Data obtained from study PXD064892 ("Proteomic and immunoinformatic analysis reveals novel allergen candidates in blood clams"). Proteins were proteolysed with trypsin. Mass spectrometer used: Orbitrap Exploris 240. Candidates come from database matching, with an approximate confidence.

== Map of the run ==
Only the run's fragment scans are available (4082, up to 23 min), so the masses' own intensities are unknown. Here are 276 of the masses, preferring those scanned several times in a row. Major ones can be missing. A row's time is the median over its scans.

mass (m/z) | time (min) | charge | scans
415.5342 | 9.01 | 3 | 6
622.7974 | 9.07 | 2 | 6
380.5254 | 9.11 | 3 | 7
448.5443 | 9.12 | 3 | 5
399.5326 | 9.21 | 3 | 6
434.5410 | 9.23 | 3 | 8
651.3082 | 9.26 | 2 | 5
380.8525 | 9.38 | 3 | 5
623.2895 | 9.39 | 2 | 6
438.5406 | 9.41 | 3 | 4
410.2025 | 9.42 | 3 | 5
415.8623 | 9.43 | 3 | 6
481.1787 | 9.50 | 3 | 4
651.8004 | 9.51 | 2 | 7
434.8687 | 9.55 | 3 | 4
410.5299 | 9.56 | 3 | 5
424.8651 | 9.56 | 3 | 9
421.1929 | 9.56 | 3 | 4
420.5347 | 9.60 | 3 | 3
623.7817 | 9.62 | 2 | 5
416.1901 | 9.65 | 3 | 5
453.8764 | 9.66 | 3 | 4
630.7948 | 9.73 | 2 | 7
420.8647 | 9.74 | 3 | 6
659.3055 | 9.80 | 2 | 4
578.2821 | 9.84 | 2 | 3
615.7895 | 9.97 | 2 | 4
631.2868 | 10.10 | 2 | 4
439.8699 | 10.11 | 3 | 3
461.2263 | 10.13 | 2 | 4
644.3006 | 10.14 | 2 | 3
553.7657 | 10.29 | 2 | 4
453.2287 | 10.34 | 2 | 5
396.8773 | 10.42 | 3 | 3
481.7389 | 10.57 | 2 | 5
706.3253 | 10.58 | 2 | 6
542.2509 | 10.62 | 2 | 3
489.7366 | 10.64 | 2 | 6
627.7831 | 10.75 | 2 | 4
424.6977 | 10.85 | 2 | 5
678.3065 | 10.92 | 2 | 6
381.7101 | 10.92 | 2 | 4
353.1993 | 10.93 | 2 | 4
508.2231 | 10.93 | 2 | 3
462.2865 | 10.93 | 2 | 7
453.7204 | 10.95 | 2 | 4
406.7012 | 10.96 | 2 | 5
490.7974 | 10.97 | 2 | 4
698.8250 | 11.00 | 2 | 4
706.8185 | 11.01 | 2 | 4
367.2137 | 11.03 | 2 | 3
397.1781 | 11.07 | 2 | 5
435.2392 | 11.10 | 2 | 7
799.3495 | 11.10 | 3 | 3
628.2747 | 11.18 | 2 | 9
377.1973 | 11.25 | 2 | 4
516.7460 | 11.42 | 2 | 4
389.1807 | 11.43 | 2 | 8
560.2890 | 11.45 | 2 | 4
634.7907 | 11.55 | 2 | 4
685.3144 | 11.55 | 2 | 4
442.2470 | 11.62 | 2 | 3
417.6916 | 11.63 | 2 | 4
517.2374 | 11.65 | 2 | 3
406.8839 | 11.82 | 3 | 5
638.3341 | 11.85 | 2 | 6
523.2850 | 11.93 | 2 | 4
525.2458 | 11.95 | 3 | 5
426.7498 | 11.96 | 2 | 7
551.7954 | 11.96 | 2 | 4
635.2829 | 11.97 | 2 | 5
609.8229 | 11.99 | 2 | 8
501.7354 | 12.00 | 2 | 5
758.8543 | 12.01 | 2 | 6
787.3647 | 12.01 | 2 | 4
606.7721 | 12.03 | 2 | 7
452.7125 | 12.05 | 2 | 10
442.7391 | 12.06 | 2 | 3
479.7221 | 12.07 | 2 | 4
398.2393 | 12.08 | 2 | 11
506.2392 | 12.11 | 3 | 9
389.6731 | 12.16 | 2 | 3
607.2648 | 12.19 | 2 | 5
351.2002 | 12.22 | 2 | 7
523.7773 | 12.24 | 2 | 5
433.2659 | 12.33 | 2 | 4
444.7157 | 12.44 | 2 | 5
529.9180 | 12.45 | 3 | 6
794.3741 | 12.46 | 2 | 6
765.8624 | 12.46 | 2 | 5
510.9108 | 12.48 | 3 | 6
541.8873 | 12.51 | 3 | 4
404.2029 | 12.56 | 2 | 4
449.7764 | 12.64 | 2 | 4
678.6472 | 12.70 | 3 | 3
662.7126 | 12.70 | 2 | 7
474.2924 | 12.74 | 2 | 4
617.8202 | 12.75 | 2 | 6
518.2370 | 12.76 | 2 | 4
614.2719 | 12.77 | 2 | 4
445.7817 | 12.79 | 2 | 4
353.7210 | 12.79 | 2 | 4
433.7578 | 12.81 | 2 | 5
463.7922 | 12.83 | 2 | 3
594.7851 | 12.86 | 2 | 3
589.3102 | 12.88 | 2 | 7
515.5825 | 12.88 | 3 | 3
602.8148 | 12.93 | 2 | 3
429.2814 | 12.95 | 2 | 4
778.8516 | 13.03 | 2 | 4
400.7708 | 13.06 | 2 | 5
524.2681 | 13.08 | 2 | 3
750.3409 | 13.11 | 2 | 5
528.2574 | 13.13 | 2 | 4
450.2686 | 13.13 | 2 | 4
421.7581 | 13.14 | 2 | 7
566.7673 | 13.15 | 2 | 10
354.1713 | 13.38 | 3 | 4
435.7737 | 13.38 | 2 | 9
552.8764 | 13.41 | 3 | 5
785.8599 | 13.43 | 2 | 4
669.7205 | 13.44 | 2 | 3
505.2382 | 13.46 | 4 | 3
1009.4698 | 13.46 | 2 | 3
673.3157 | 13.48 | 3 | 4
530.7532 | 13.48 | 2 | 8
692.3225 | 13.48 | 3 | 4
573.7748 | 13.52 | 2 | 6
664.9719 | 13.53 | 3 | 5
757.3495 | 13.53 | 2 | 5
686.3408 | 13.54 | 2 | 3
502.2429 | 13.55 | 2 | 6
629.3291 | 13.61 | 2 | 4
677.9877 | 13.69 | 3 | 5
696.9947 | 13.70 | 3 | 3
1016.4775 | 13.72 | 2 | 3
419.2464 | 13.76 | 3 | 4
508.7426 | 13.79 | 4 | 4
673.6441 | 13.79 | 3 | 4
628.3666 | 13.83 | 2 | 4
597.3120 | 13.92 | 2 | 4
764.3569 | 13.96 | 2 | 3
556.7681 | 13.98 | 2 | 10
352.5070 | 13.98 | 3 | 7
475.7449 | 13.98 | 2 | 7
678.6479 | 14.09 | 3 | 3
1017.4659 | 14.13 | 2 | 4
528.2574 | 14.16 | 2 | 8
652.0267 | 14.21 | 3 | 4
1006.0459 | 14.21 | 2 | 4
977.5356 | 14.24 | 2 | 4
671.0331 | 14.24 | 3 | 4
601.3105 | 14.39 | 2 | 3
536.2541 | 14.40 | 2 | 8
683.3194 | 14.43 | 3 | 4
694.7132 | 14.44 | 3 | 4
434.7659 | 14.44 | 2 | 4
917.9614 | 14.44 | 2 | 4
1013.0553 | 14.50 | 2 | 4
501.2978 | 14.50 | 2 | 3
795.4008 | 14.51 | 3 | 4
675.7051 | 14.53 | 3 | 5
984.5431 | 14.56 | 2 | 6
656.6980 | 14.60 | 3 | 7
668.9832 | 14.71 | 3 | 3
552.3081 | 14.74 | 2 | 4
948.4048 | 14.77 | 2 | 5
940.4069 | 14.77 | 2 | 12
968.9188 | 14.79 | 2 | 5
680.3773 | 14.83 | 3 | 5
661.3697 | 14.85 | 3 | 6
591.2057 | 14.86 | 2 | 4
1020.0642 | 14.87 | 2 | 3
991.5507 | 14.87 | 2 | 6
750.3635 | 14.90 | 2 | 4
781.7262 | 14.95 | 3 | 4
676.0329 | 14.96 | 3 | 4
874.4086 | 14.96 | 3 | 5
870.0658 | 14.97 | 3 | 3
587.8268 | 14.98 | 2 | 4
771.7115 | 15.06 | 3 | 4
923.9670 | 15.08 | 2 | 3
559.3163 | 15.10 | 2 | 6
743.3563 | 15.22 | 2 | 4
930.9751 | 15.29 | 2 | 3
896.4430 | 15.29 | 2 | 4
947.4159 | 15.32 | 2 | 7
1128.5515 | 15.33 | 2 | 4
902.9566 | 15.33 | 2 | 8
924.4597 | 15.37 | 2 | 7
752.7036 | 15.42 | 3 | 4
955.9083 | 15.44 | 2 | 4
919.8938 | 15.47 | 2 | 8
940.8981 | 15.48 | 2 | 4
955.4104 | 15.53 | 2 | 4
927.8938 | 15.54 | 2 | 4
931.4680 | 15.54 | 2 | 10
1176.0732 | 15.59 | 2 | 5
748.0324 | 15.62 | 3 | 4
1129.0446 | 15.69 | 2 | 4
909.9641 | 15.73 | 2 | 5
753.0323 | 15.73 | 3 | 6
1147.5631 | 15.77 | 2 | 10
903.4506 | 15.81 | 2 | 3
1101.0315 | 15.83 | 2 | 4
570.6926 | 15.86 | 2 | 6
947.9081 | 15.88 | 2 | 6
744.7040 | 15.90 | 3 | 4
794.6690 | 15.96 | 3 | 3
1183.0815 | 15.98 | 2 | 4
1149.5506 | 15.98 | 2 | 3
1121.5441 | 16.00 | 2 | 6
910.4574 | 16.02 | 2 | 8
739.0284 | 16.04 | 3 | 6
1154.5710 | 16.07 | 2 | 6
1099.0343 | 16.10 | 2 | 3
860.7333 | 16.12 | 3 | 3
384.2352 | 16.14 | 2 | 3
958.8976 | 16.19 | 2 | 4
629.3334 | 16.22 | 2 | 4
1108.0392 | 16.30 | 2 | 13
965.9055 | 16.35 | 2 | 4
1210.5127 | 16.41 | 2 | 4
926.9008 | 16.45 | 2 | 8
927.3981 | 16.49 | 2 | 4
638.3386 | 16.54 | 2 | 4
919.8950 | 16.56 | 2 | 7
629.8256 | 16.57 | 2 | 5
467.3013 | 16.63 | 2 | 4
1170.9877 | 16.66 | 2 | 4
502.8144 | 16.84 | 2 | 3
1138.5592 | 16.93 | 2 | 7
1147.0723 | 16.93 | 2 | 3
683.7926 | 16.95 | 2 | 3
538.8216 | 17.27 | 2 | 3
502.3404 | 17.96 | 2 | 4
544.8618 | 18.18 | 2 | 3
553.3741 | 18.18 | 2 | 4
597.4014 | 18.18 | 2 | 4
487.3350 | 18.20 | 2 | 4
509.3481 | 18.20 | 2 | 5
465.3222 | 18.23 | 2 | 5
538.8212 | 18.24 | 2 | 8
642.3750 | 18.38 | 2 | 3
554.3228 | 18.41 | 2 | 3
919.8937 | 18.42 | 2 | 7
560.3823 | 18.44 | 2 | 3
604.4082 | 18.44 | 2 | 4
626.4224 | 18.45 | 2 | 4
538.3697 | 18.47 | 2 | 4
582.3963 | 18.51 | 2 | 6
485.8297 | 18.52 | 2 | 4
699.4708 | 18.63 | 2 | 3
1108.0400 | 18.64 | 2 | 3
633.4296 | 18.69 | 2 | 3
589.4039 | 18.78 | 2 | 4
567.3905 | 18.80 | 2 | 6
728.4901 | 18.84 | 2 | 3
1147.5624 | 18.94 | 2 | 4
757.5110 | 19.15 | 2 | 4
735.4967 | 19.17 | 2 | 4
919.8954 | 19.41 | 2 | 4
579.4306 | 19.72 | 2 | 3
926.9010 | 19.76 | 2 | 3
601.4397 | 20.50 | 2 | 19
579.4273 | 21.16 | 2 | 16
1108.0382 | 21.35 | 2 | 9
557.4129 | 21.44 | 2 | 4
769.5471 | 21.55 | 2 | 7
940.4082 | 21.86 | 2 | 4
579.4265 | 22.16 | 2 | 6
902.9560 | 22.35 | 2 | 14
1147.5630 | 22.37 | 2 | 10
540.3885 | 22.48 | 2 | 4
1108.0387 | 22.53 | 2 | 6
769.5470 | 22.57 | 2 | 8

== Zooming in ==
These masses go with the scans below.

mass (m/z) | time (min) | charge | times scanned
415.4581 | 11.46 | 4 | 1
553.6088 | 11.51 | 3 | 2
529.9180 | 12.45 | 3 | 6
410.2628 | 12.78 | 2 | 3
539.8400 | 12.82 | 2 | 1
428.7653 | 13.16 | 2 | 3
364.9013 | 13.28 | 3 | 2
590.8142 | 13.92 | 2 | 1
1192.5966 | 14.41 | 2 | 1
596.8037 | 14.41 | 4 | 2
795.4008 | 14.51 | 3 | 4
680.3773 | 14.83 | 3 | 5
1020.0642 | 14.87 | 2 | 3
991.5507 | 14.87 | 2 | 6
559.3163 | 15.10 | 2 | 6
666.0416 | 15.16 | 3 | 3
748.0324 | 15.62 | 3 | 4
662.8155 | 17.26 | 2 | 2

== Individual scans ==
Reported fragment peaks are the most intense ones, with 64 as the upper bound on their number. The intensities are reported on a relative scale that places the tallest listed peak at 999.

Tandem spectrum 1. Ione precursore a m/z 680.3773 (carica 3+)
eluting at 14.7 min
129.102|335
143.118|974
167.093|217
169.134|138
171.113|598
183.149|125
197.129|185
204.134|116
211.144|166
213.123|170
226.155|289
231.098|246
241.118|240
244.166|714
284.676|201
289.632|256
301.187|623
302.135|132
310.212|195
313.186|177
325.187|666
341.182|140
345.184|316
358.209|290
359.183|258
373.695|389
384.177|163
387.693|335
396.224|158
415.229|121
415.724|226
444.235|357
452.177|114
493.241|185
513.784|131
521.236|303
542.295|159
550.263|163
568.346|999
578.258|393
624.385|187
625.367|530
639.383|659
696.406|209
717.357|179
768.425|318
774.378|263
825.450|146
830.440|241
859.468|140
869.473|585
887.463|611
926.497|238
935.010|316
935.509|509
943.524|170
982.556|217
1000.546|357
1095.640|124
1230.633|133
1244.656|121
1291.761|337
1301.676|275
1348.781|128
Best match: (+57.02)-IAPEEHPILLTEAPLNPK 0.50; or IAPEEHPILLTE(+57.02)APLNPK 0.15
The fragments leave the site open.
Fragment assignments, taking the likeliest candidate: 129.102 y1-H2O; 143.118 a1; 171.113 b1; 226.155 y2-H2O; 244.166 y2; 284.676 y5²⁺; 302.135 int. TEA; 325.187 int. PLN; 341.182 y3-NH3; 358.209 y3; 396.224 int. APLN; 568.346 y5; 639.383 y6; 768.425 y7; 869.473 y8; 926.497 y17-NH3²⁺; 935.010 y17²⁺; 935.509 y17²⁺ iso1; 982.556 y9; 1095.640 y10

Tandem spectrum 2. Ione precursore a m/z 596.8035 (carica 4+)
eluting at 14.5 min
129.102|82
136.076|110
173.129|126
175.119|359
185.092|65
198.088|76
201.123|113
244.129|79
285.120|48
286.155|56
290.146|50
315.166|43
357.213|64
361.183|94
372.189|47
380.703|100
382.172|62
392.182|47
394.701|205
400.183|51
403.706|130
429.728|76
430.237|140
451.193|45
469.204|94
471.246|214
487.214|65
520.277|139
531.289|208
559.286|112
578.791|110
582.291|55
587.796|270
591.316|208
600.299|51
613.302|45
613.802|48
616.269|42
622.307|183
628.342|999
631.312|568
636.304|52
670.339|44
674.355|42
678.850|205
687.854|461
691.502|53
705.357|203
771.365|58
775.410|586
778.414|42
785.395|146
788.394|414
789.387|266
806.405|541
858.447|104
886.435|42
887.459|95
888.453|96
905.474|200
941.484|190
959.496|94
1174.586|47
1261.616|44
Best match: none found

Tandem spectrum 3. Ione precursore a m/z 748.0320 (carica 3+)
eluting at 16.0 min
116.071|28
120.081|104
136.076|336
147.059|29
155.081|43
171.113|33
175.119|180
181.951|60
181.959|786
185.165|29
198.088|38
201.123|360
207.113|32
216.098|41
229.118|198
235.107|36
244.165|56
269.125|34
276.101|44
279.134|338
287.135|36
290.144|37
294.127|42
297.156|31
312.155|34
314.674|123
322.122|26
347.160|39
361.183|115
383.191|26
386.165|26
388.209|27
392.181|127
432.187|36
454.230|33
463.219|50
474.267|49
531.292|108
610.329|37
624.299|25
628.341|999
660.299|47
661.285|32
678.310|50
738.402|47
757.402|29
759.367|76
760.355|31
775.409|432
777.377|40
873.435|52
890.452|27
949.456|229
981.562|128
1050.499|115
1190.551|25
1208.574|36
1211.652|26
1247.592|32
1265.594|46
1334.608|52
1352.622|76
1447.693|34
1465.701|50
Best match: DLYANTVLSGGSTM(+57.02)FPGIADR 0.70
Fragment assignments: 120.081 Imm-F; 136.076 Imm-Y; 155.081 int. PG; 171.113 int. GI; 175.119 y1; 198.088 int. NT-H2O; 201.123 a2; 207.113 int. YA-CO; 216.098 int. NT; 229.118 b2; 235.107 int. YA; 269.125 int. ANT-H2O; 287.135 int. ANT; 290.144 y2; 314.674 y6²⁺; 361.183 y3; 388.209 y7²⁺; 392.181 b3; 454.230 int. PGIAD; 463.219 b4; 474.267 y4; 531.292 y5; 610.329 y6-H2O; 624.299 y12-H2O²⁺; 628.341 y6; 660.299 b6-H2O; 661.285 b6-NH3; 678.310 b6; 757.402 y7-H2O; 759.367 b7-H2O; 760.355 b7-NH3; 775.409 y7; 777.377 b7; 873.435 b8-NH3; 1208.574 y11; 1247.592 y12-H2O; 1265.594 y12; 1334.608 y13-H2O; 1352.622 y13; 1447.693 y14-H2O; 1465.701 y14

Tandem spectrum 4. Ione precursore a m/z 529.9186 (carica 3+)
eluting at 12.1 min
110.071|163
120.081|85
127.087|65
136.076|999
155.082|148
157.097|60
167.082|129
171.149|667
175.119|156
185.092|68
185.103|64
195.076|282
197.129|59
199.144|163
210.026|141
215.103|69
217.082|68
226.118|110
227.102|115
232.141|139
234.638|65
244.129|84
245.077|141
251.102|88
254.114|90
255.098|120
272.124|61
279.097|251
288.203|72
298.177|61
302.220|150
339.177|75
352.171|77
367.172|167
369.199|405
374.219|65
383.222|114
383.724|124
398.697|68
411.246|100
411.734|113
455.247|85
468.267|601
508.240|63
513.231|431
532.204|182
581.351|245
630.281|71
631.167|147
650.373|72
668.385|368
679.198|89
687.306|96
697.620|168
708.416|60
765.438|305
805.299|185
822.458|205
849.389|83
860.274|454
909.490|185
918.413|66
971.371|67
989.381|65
Best match: QEYEESGPSIVH(+57.02)R 0.75
Fragment assignments: 110.071 Imm-H; 127.087 int. GP-CO; 136.076 Imm-Y; 155.082 int. GP; 157.097 int. PS-CO; 167.082 int. PS-H2O; 175.119 y1; 185.092 int. PS; 185.103 y2²⁺; 217.082 int. ES; 234.638 y3²⁺; 298.177 int. PSI; 352.171 y2-NH3; 369.199 y2; 374.219 y6-H2O²⁺; 383.222 y6²⁺; 411.734 y7²⁺; 455.247 y8²⁺; 468.267 y3; 532.204 b4-H2O; 581.351 y4; 650.373 y5-H2O; 668.385 y5; 765.438 y6; 805.299 b7-H2O; 822.458 y7; 909.490 y8; 989.381 b9-H2O

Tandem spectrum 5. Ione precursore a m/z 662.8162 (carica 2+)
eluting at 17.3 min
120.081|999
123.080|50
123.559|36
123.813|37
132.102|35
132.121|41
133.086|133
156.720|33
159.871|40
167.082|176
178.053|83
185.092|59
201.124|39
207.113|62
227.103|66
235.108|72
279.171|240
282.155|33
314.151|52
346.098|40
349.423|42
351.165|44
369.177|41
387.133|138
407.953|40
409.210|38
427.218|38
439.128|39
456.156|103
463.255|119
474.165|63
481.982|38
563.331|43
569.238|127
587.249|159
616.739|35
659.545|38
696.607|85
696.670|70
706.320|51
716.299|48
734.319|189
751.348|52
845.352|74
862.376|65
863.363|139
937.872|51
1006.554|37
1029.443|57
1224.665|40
Best match: C(+57.02)PESLFQPSFL 0.99
Fragment assignments: 120.081 Imm-F; 132.102 y1; 167.082 int. PS-H2O; 185.092 int. PS; 201.124 int. SL; 207.113 int. SF-CO; 227.103 int. PE; 235.108 int. SF; 279.171 y2; 387.133 b3; 427.218 int. PESL; 456.156 b4-H2O; 463.255 y4; 474.165 b4; 569.238 b5-H2O; 587.249 b5; 706.320 a6; 734.319 b6; 845.352 b7-NH3; 862.376 b7; 1029.443 b9-NH3

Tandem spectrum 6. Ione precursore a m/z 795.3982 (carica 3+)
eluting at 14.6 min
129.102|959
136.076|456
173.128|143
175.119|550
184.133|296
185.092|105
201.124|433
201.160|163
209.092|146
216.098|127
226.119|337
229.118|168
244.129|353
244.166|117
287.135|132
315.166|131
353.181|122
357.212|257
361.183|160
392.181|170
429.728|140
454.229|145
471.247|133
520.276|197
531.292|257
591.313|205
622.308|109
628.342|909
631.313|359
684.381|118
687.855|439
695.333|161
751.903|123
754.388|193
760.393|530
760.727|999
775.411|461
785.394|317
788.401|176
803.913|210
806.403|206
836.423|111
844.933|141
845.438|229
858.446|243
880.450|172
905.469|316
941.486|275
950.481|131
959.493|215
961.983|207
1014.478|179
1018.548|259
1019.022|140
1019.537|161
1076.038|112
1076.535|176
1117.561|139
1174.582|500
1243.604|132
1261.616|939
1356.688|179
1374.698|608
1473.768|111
Best match: not identified

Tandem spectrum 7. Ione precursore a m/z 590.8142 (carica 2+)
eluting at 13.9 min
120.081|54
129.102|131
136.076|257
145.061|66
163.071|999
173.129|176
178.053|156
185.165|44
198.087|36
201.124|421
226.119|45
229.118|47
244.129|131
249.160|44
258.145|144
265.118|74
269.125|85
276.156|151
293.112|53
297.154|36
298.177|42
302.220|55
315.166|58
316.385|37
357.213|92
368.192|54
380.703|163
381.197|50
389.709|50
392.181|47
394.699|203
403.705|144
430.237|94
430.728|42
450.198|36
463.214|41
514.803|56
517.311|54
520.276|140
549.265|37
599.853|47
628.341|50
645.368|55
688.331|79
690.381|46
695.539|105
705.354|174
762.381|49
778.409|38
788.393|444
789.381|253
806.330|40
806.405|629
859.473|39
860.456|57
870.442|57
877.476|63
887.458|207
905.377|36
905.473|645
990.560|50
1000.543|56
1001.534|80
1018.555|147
Best match: KDLYANTVLSG 0.99
Fragment assignments: 136.076 Imm-Y; 145.061 y2-H2O; 163.071 y2; 173.129 int. TV-CO; 201.124 int. TV; 226.119 b2-H2O; 229.118 int. DL; 244.129 b2; 258.145 y3-H2O; 276.156 y3; 297.154 int. NTV-H2O; 315.166 int. NTV; 357.213 b3; 392.181 int. DLY; 394.699 b7-H2O²⁺; 403.705 b7²⁺; 450.198 int. YANT; 520.276 b4; 688.331 b6-NH3; 705.354 b6; 778.409 a7; 788.393 b7-H2O; 789.381 b7-NH3; 806.405 b7; 877.476 a8; 887.458 b8-H2O; 905.473 b8; 990.560 a9; 1000.543 b9-H2O; 1001.534 b9-NH3; 1018.555 b9

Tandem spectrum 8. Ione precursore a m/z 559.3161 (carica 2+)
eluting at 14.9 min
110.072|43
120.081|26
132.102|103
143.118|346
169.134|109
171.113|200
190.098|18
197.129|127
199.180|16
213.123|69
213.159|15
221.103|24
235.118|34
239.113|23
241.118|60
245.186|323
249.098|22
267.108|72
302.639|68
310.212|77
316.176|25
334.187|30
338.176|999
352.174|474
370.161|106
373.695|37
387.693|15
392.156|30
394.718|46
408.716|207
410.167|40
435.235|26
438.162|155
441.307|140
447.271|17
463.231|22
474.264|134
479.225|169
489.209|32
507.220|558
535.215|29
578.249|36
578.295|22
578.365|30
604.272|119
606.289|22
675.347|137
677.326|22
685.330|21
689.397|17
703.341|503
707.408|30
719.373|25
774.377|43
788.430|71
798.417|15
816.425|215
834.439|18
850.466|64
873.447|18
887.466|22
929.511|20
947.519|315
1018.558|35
Best match: IAPEEHPVLL 0.80
Fragment assignments: 110.072 Imm-H; 132.102 y1; 245.186 y2; 387.693 b7²⁺; 441.307 y4; 578.365 y5; 677.326 b6; 689.397 y6-H2O; 707.408 y6; 774.377 b7; 873.447 b8

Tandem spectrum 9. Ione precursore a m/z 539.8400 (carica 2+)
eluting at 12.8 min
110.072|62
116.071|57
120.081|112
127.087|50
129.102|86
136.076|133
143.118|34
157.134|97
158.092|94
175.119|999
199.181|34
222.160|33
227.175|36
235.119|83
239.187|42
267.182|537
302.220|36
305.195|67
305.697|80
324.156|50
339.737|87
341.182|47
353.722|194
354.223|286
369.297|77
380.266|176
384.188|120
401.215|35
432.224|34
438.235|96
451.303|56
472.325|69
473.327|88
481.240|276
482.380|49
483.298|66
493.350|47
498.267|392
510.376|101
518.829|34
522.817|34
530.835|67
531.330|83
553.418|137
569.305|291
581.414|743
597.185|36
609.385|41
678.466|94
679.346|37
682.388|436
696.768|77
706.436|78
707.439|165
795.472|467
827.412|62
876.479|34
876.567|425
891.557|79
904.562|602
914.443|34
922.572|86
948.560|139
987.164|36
Best match: IR(+14.02)IIAPPER 0.90
Fragment assignments: 158.092 y1-NH3; 175.119 y1; 199.181 int. II-CO; 227.175 int. II; 267.182 b2-NH3; 324.156 int. PPE; 339.737 b6²⁺; 369.297 a3; 380.266 b3-NH3; 384.188 y3-NH3; 401.215 y3; 481.240 y4-NH3; 482.380 a4; 483.298 y8²⁺; 493.350 b4-NH3; 498.267 y4; 510.376 b4; 530.835 prec-H2O²⁺; 531.330 prec-NH3²⁺; 553.418 a5; 569.305 y5; 581.414 b5; 678.466 b6; 682.388 y6; 795.472 y7; 876.567 a8; 904.562 b8; 948.560 y8-NH3

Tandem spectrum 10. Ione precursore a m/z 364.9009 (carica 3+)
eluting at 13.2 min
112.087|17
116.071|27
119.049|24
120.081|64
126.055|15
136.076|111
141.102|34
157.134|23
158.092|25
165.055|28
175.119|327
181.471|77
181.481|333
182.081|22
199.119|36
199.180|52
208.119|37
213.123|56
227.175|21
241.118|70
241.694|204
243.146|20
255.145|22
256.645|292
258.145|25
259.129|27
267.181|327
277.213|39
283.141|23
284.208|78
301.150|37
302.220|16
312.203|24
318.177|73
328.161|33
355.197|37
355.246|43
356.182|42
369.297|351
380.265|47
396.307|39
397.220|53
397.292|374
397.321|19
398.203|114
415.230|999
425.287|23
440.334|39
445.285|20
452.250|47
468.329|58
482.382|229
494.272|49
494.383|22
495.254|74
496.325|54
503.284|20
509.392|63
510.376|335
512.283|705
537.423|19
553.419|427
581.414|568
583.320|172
Compared with scan 9, this peptide measures about 14.02 Da heavier. The peaks in common include that scan's b4, b5 and y1. Shifted by that mass: that scan's y3 to 415.230, y4 to 512.283, y5 to 583.320.
Best match: IR(+14.02)IIAPPE(+14.02)R 0.90
Fragment assignments: 112.087 Imm-R-NH3; 158.092 y1-NH3; 175.119 y1; 199.180 int. II-CO; 208.119 y3²⁺; 213.123 int. PE(+14.02)-CO; 227.175 int. II; 241.118 int. PE(+14.02); 256.645 y4²⁺; 267.181 b2-NH3; 284.208 b2; 301.150 y2-NH3; 318.177 y2; 369.297 a3; 380.265 b3-NH3; 397.220 y3-H2O; 397.292 b3; 398.203 y3-NH3; 415.230 y3; 468.329 int. R(+14.02)IIA; 482.382 a4; 494.272 y4-H2O; 495.254 y4-NH3; 510.376 b4; 512.283 y4; 553.419 a5; 581.414 b5; 583.320 y5

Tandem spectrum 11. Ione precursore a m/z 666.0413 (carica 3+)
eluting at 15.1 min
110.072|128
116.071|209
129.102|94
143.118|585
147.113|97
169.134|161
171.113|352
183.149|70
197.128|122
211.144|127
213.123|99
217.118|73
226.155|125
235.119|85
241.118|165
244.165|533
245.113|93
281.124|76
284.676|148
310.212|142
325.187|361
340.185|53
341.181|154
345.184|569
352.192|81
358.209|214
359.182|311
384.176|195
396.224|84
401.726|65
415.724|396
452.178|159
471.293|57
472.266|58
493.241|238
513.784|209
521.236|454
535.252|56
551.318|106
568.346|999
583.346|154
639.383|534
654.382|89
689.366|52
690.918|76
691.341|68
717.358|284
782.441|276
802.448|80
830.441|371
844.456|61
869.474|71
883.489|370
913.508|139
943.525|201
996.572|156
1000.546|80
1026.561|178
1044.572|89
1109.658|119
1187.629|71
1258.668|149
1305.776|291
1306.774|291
Best match: not identified

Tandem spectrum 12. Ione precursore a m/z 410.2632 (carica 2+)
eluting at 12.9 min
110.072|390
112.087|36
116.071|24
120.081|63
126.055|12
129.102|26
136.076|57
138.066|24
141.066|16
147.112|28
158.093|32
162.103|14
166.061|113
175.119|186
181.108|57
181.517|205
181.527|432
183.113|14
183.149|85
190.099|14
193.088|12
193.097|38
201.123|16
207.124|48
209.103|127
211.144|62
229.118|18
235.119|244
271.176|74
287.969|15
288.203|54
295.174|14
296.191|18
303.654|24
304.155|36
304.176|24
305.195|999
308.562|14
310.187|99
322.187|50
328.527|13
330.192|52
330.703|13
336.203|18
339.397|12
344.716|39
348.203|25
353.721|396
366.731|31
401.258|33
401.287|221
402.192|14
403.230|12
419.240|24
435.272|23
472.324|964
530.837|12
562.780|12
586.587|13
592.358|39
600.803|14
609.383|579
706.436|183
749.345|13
Best match: LPHAIIR 0.50; or LPHAILR 0.50
The sequence fits with Ile and with Leu.
Fragment assignments, taking the likeliest candidate: 110.072 Imm-H; 112.087 Imm-R-NH3; 158.093 y1-NH3; 175.119 y1; 181.108 int. HA-CO; 183.149 a2; 207.124 int. PH-CO; 209.103 int. HA; 211.144 b2; 235.119 int. PH; 271.176 y2-NH3; 288.203 y2; 305.195 y5²⁺; 322.187 int. HAI; 330.192 b3-H2O; 348.203 b3; 353.721 y6²⁺; 401.258 prec-H2O²⁺; 401.287 y3; 419.240 b4; 435.272 int. HAII; 472.324 y4; 592.358 y5-NH3; 609.383 y5; 706.436 y6

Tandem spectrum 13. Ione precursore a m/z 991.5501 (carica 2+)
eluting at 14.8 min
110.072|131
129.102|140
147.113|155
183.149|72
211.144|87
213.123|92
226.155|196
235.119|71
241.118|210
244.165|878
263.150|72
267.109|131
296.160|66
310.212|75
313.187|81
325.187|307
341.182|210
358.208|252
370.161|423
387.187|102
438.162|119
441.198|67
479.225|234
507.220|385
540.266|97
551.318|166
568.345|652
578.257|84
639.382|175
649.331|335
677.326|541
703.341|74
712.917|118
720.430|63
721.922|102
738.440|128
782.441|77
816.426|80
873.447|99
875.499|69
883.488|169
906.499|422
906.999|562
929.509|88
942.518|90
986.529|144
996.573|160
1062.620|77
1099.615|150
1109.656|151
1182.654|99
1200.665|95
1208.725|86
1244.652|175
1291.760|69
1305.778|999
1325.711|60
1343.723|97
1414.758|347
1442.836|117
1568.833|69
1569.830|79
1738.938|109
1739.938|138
Best match: IAPEEHPILLTEAPLNPK 0.90
Fragment assignments: 110.072 Imm-H; 129.102 y1-H2O; 147.113 y1; 183.149 int. PI-CO; 211.144 int. PI; 226.155 y2-H2O; 235.119 int. HP; 244.165 y2; 267.109 int. EH; 325.187 int. PLN; 341.182 y3-NH3; 358.208 y3; 540.266 b5; 551.318 y5-NH3; 568.345 y5; 639.382 y6; 649.331 a6; 677.326 b6; 703.341 int. PEEHPI; 712.917 y13-H2O²⁺; 721.922 y13²⁺; 1208.725 y11; 1305.778 y12; 1325.711 b12-H2O; 1343.723 b12; 1414.758 b13; 1442.836 y13; 1738.938 b16; 1739.938 b16 iso1

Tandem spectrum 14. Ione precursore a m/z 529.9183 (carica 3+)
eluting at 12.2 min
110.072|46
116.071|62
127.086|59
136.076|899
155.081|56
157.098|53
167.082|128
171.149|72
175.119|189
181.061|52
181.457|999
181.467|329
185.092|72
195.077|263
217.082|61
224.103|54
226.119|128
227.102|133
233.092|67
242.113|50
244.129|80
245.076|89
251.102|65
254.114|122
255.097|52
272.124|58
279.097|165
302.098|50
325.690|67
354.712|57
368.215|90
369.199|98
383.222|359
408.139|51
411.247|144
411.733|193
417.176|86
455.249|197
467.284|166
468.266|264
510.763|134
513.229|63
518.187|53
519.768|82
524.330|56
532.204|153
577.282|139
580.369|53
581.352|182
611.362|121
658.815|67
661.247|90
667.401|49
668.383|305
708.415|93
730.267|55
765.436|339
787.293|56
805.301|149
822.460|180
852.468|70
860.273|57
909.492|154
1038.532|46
Best match: QEYEESGPSIVH(+57.02)R 0.90
Fragment assignments: 110.072 Imm-H; 127.086 int. GP-CO; 136.076 Imm-Y; 155.081 int. GP; 157.098 int. PS-CO; 167.082 int. PS-H2O; 175.119 y1; 185.092 int. PS; 217.082 int. ES; 224.103 int. SGP-H2O; 242.113 int. SGP; 325.690 y5-H2O²⁺; 369.199 y2; 383.222 y6²⁺; 411.733 y7²⁺; 455.249 y8²⁺; 468.266 y3; 510.763 y9-H2O²⁺; 519.768 y9²⁺; 532.204 b4-H2O; 581.352 y4; 661.247 b5-H2O; 668.383 y5; 765.436 y6; 805.301 b7-H2O; 822.460 y7; 909.492 y8; 1038.532 y9

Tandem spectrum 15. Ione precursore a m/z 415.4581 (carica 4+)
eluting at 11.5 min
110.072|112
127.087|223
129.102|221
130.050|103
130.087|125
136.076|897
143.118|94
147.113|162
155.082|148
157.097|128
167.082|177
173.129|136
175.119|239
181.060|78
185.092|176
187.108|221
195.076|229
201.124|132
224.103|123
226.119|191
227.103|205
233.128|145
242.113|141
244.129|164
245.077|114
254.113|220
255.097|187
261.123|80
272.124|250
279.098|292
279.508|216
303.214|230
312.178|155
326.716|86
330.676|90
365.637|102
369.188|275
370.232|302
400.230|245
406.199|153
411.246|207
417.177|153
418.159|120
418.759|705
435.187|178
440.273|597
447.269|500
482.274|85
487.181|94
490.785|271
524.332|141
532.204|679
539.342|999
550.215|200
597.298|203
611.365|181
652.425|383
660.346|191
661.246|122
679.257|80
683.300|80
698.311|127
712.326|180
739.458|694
Best match: QE(+14.02)YDESGPSIVHRK 0.90
Fragment assignments: 110.072 Imm-H; 127.087 int. GP-CO; 129.102 y1-H2O; 130.087 y1-NH3; 136.076 Imm-Y; 147.113 y1; 155.082 int. GP; 157.097 int. PS-CO; 167.082 int. PS-H2O; 173.129 int. SI-CO; 185.092 int. PS; 201.124 int. SI; 224.103 int. SGP-H2O; 242.113 int. SGP; 244.129 a2; 245.077 int. DE; 254.113 b2-H2O; 255.097 b2-NH3; 272.124 b2; 279.098 int. YD; 279.508 y7³⁺; 303.214 y2; 326.716 y5²⁺; 370.232 y6²⁺; 417.177 b3-H2O; 418.159 b3-NH3; 418.759 y7²⁺; 435.187 b3; 440.273 y3; 447.269 y8²⁺; 482.274 y9-NH3²⁺; 490.785 y9²⁺; 532.204 b4-H2O; 539.342 y4; 550.215 b4; 652.425 y5; 661.246 b5-H2O; 679.257 b5; 739.458 y6

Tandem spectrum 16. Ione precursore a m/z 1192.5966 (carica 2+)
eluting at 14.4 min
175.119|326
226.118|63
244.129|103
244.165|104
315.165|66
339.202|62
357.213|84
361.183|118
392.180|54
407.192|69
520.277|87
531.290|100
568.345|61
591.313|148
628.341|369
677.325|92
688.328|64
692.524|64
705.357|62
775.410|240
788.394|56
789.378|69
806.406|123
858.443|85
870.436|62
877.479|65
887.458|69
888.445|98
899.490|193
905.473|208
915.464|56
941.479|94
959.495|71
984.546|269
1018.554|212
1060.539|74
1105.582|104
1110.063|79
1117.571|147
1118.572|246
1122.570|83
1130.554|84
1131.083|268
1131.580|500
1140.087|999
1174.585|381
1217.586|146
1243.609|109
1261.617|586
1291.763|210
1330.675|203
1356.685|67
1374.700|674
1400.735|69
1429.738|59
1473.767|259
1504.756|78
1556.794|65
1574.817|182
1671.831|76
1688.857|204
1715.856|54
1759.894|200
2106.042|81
Best match: not identified

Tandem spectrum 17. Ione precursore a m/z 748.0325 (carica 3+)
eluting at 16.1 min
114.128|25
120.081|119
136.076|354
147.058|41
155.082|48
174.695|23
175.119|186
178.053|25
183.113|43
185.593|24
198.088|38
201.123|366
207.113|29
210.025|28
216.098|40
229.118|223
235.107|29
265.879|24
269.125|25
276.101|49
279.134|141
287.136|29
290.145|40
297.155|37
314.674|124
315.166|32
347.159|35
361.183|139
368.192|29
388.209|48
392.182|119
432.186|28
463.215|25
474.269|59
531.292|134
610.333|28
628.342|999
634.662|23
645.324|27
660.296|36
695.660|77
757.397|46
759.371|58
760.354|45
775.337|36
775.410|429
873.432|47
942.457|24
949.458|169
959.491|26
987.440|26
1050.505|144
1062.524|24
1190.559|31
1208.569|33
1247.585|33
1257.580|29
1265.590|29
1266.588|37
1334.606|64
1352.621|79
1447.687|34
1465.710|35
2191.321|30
Best match: DLYANTVLSGGSTM(+57.02)FPGIADR 0.70
Fragment assignments: 120.081 Imm-F; 136.076 Imm-Y; 155.082 int. PG; 175.119 y1; 198.088 int. NT-H2O; 201.123 a2; 207.113 int. YA-CO; 216.098 int. NT; 229.118 b2; 235.107 int. YA; 269.125 int. ANT-H2O; 287.136 int. ANT; 290.145 y2; 297.155 int. NTV-H2O; 314.674 y6²⁺; 315.166 int. NTV; 361.183 y3; 388.209 y7²⁺; 392.182 b3; 463.215 b4; 474.269 y4; 531.292 y5; 610.333 y6-H2O; 628.342 y6; 660.296 b6-H2O; 757.397 y7-H2O; 759.371 b7-H2O; 760.354 b7-NH3; 775.410 y7; 873.432 b8-NH3; 959.491 b9-H2O; 1190.559 y11-H2O; 1208.569 y11; 1247.585 y12-H2O; 1265.590 y12; 1266.588 y12 iso1; 1334.606 y13-H2O; 1352.621 y13; 1447.687 y14-H2O; 1465.710 y14

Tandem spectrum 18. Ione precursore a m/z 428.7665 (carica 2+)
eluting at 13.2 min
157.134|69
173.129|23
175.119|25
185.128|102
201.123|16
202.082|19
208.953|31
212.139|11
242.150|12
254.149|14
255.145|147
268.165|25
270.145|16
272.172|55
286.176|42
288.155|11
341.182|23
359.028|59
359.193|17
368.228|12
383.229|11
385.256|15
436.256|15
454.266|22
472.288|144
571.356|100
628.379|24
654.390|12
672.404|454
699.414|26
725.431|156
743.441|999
Best match: LASLLSPR 0.75; or LSALSLPR 0.10
The fragments do not clearly separate these candidates.
Fragment assignments, taking the likeliest candidate: 157.134 a2; 173.129 int. SL-CO; 175.119 y1; 185.128 b2; 201.123 int. SL; 254.149 b3-H2O; 255.145 y2-NH3; 272.172 y2; 472.288 y4; 654.390 y6-H2O; 672.404 y6; 725.431 y7-H2O; 743.441 y7

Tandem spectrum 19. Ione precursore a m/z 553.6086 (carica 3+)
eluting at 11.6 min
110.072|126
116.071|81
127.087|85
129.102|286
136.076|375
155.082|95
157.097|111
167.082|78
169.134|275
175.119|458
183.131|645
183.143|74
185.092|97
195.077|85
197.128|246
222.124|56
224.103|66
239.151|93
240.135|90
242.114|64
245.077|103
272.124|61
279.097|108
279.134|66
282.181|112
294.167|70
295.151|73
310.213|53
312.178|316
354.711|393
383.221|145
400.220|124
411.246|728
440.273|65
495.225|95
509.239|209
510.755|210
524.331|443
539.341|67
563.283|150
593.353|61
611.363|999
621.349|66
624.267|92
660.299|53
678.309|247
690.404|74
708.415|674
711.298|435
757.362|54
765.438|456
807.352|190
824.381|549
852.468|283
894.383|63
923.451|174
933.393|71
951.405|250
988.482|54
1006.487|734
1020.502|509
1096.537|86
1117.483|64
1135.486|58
Best match: KQEYEESGPSIVHR 0.99
Fragment assignments: 110.072 Imm-H; 127.087 int. GP-CO; 136.076 Imm-Y; 155.082 int. GP; 175.119 y1; 185.092 b3-NH3²⁺; 224.103 int. SGP-H2O; 239.151 b2-H2O; 240.135 b2-NH3; 242.114 int. SGP; 294.167 y2-H2O; 295.151 y2-NH3; 312.178 y2; 354.711 y6²⁺; 383.221 y7²⁺; 411.246 y3; 524.331 y4; 593.353 y5-H2O; 611.363 y5; 660.299 b5-H2O; 678.309 b5; 690.404 y6-H2O; 708.415 y6; 765.438 y7; 807.352 b6; 852.468 y8; 894.383 b7; 933.393 b8-H2O; 951.405 b8; 1117.483 b10-H2O; 1135.486 b10

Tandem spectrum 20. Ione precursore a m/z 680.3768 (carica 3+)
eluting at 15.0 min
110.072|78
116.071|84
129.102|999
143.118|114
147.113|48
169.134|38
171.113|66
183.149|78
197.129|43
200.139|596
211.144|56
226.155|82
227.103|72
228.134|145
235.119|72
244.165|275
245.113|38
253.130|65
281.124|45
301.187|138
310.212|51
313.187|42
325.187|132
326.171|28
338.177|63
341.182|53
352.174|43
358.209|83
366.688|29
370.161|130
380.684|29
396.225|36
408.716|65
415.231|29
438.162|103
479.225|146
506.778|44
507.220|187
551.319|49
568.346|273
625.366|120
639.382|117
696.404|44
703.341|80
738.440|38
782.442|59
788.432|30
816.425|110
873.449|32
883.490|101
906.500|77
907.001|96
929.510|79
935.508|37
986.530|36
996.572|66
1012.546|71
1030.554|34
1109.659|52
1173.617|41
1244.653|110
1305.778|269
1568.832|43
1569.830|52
Best match: (+57.02)-IAPEEHPILLTEAPLNPK 0.40
Fragment assignments: 110.072 Imm-H; 129.102 y1-H2O; 143.118 a1; 147.113 y1; 171.113 b1; 226.155 y2-H2O; 244.165 y2; 325.187 int. PLN; 341.182 y3-NH3; 358.209 y3; 396.225 int. APLN; 551.319 y5-NH3; 568.346 y5; 639.382 y6; 703.341 int. PEEHPI; 1305.778 y12; 1568.832 b14; 1569.830 b14 iso1

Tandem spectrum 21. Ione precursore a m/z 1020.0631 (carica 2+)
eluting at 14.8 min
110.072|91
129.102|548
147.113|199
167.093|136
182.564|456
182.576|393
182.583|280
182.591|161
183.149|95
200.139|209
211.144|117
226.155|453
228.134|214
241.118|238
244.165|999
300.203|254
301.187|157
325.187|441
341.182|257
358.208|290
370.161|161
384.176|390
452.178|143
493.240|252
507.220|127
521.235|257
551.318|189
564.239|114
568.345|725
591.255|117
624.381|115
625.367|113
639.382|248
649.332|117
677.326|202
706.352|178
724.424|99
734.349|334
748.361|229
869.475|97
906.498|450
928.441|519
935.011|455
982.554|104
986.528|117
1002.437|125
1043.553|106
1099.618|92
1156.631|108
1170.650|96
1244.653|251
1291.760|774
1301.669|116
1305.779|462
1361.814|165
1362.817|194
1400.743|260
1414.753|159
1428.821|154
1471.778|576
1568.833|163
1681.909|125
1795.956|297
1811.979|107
Against scan 13, this peptide measures about 57.03 Da heavier. Shared peaks include scan 13's y1, y2, y3, y5, y6 and y12. Moved by the same mass: scan 13's b6 to 734.349, b12 to 1400.743, b13 to 1471.778, b16 to 1795.956.
Best match: (+57.02)-IAPEEHPILLTEAPLNPK 0.60; or IAPEEH(+57.02)PILLTEAPLNPK 0.05
The fragments leave the site open.
Fragment assignments, taking the likeliest candidate: 110.072 Imm-H; 129.102 y1-H2O; 147.113 y1; 226.155 y2-H2O; 244.165 y2; 325.187 int. PLN; 341.182 y3-NH3; 358.208 y3; 551.318 y5-NH3; 568.345 y5; 639.382 y6; 706.352 a6; 734.349 b6; 869.475 y8; 935.011 y17²⁺; 982.554 y9; 1170.650 b10; 1305.779 y12; 1400.743 b12; 1471.778 b13; 1568.833 b14; 1681.909 b15; 1795.956 b16

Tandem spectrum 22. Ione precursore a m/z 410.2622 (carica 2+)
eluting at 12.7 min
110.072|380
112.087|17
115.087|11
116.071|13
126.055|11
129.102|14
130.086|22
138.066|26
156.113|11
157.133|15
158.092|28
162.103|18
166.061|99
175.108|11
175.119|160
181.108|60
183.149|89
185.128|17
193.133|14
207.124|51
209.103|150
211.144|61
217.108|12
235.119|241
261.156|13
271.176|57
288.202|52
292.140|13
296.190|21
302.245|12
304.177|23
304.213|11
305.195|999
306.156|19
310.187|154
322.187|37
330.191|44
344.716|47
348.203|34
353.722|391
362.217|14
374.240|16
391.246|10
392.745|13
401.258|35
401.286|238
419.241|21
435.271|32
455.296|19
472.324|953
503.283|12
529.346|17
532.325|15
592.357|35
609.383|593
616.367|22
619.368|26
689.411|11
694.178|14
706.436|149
Best match: LPHAIIR 0.50; or LPHAILR 0.50
The sequence fits with Ile and with Leu.
Fragment assignments, taking the likeliest candidate: 110.072 Imm-H; 112.087 Imm-R-NH3; 157.133 int. AI-CO; 158.092 y1-NH3; 175.119 y1; 181.108 int. HA-CO; 183.149 a2; 185.128 int. AI; 193.133 b2-H2O; 207.124 int. PH-CO; 209.103 int. HA; 211.144 b2; 235.119 int. PH; 271.176 y2-NH3; 288.202 y2; 305.195 y5²⁺; 306.156 int. PHA; 322.187 int. HAI; 330.191 b3-H2O; 348.203 b3; 353.722 y6²⁺; 391.246 a4; 401.258 prec-H2O²⁺; 401.286 y3; 419.241 b4; 435.271 int. HAII; 455.296 y4-NH3; 472.324 y4; 532.325 b5; 592.357 y5-NH3; 609.383 y5; 689.411 y6-NH3; 706.436 y6

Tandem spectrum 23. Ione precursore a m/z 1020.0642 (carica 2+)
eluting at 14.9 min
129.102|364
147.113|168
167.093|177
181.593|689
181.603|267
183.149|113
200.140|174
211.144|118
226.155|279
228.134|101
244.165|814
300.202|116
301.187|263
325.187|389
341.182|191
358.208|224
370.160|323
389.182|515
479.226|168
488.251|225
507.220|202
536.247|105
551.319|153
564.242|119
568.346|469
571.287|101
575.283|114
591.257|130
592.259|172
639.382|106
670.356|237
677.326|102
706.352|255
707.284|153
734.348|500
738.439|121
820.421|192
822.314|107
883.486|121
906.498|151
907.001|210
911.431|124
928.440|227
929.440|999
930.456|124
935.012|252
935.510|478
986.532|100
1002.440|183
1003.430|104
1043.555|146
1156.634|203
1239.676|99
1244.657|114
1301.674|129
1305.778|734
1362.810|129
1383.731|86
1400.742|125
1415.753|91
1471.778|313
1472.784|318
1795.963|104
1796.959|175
Best match: (+57.02)-IAPEEHPILLTEAPLNPK 0.30
Fragment assignments: 129.102 y1-H2O; 147.113 y1; 226.155 y2-H2O; 244.165 y2; 325.187 int. PLN; 341.182 y3-NH3; 358.208 y3; 551.319 y5-NH3; 568.346 y5; 639.382 y6; 706.352 a6; 734.348 b6; 935.012 y17²⁺; 935.510 y17²⁺ iso1; 1305.778 y12; 1400.742 b12; 1471.778 b13; 1472.784 b13 iso1; 1795.963 b16; 1796.959 b16 iso1

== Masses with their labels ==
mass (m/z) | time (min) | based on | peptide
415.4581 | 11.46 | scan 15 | QE(+14.02)YDESGPSIVHRK
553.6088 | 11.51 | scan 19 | KQEYEESGPSIVHR
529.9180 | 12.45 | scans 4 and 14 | QEYEESGPSIVH(+57.02)R
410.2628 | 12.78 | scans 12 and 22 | LPHAIIR (I or L uncertain)
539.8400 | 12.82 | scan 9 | IR(+14.02)IIAPPER
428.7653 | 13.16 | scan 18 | LASLLSPR (uncertain)
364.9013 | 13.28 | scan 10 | IR(+14.02)IIAPPE(+14.02)R
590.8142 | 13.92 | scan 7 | KDLYANTVLSG
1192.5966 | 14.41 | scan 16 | unlabelled
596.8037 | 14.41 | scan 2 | unlabelled
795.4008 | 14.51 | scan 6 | unlabelled
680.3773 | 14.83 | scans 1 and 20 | (+57.02)-IAPEEHPILLTEAPLNPK (only a guess)
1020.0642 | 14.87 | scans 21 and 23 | (+57.02)-IAPEEHPILLTEAPLNPK (uncertain)
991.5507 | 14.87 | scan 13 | IAPEEHPILLTEAPLNPK
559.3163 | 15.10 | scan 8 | IAPEEHPVLL (uncertain)
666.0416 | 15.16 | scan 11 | unlabelled
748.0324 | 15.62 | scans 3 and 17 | DLYANTVLSGGSTM(+57.02)FPGIADR (uncertain)
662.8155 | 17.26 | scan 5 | C(+57.02)PESLFQPSFL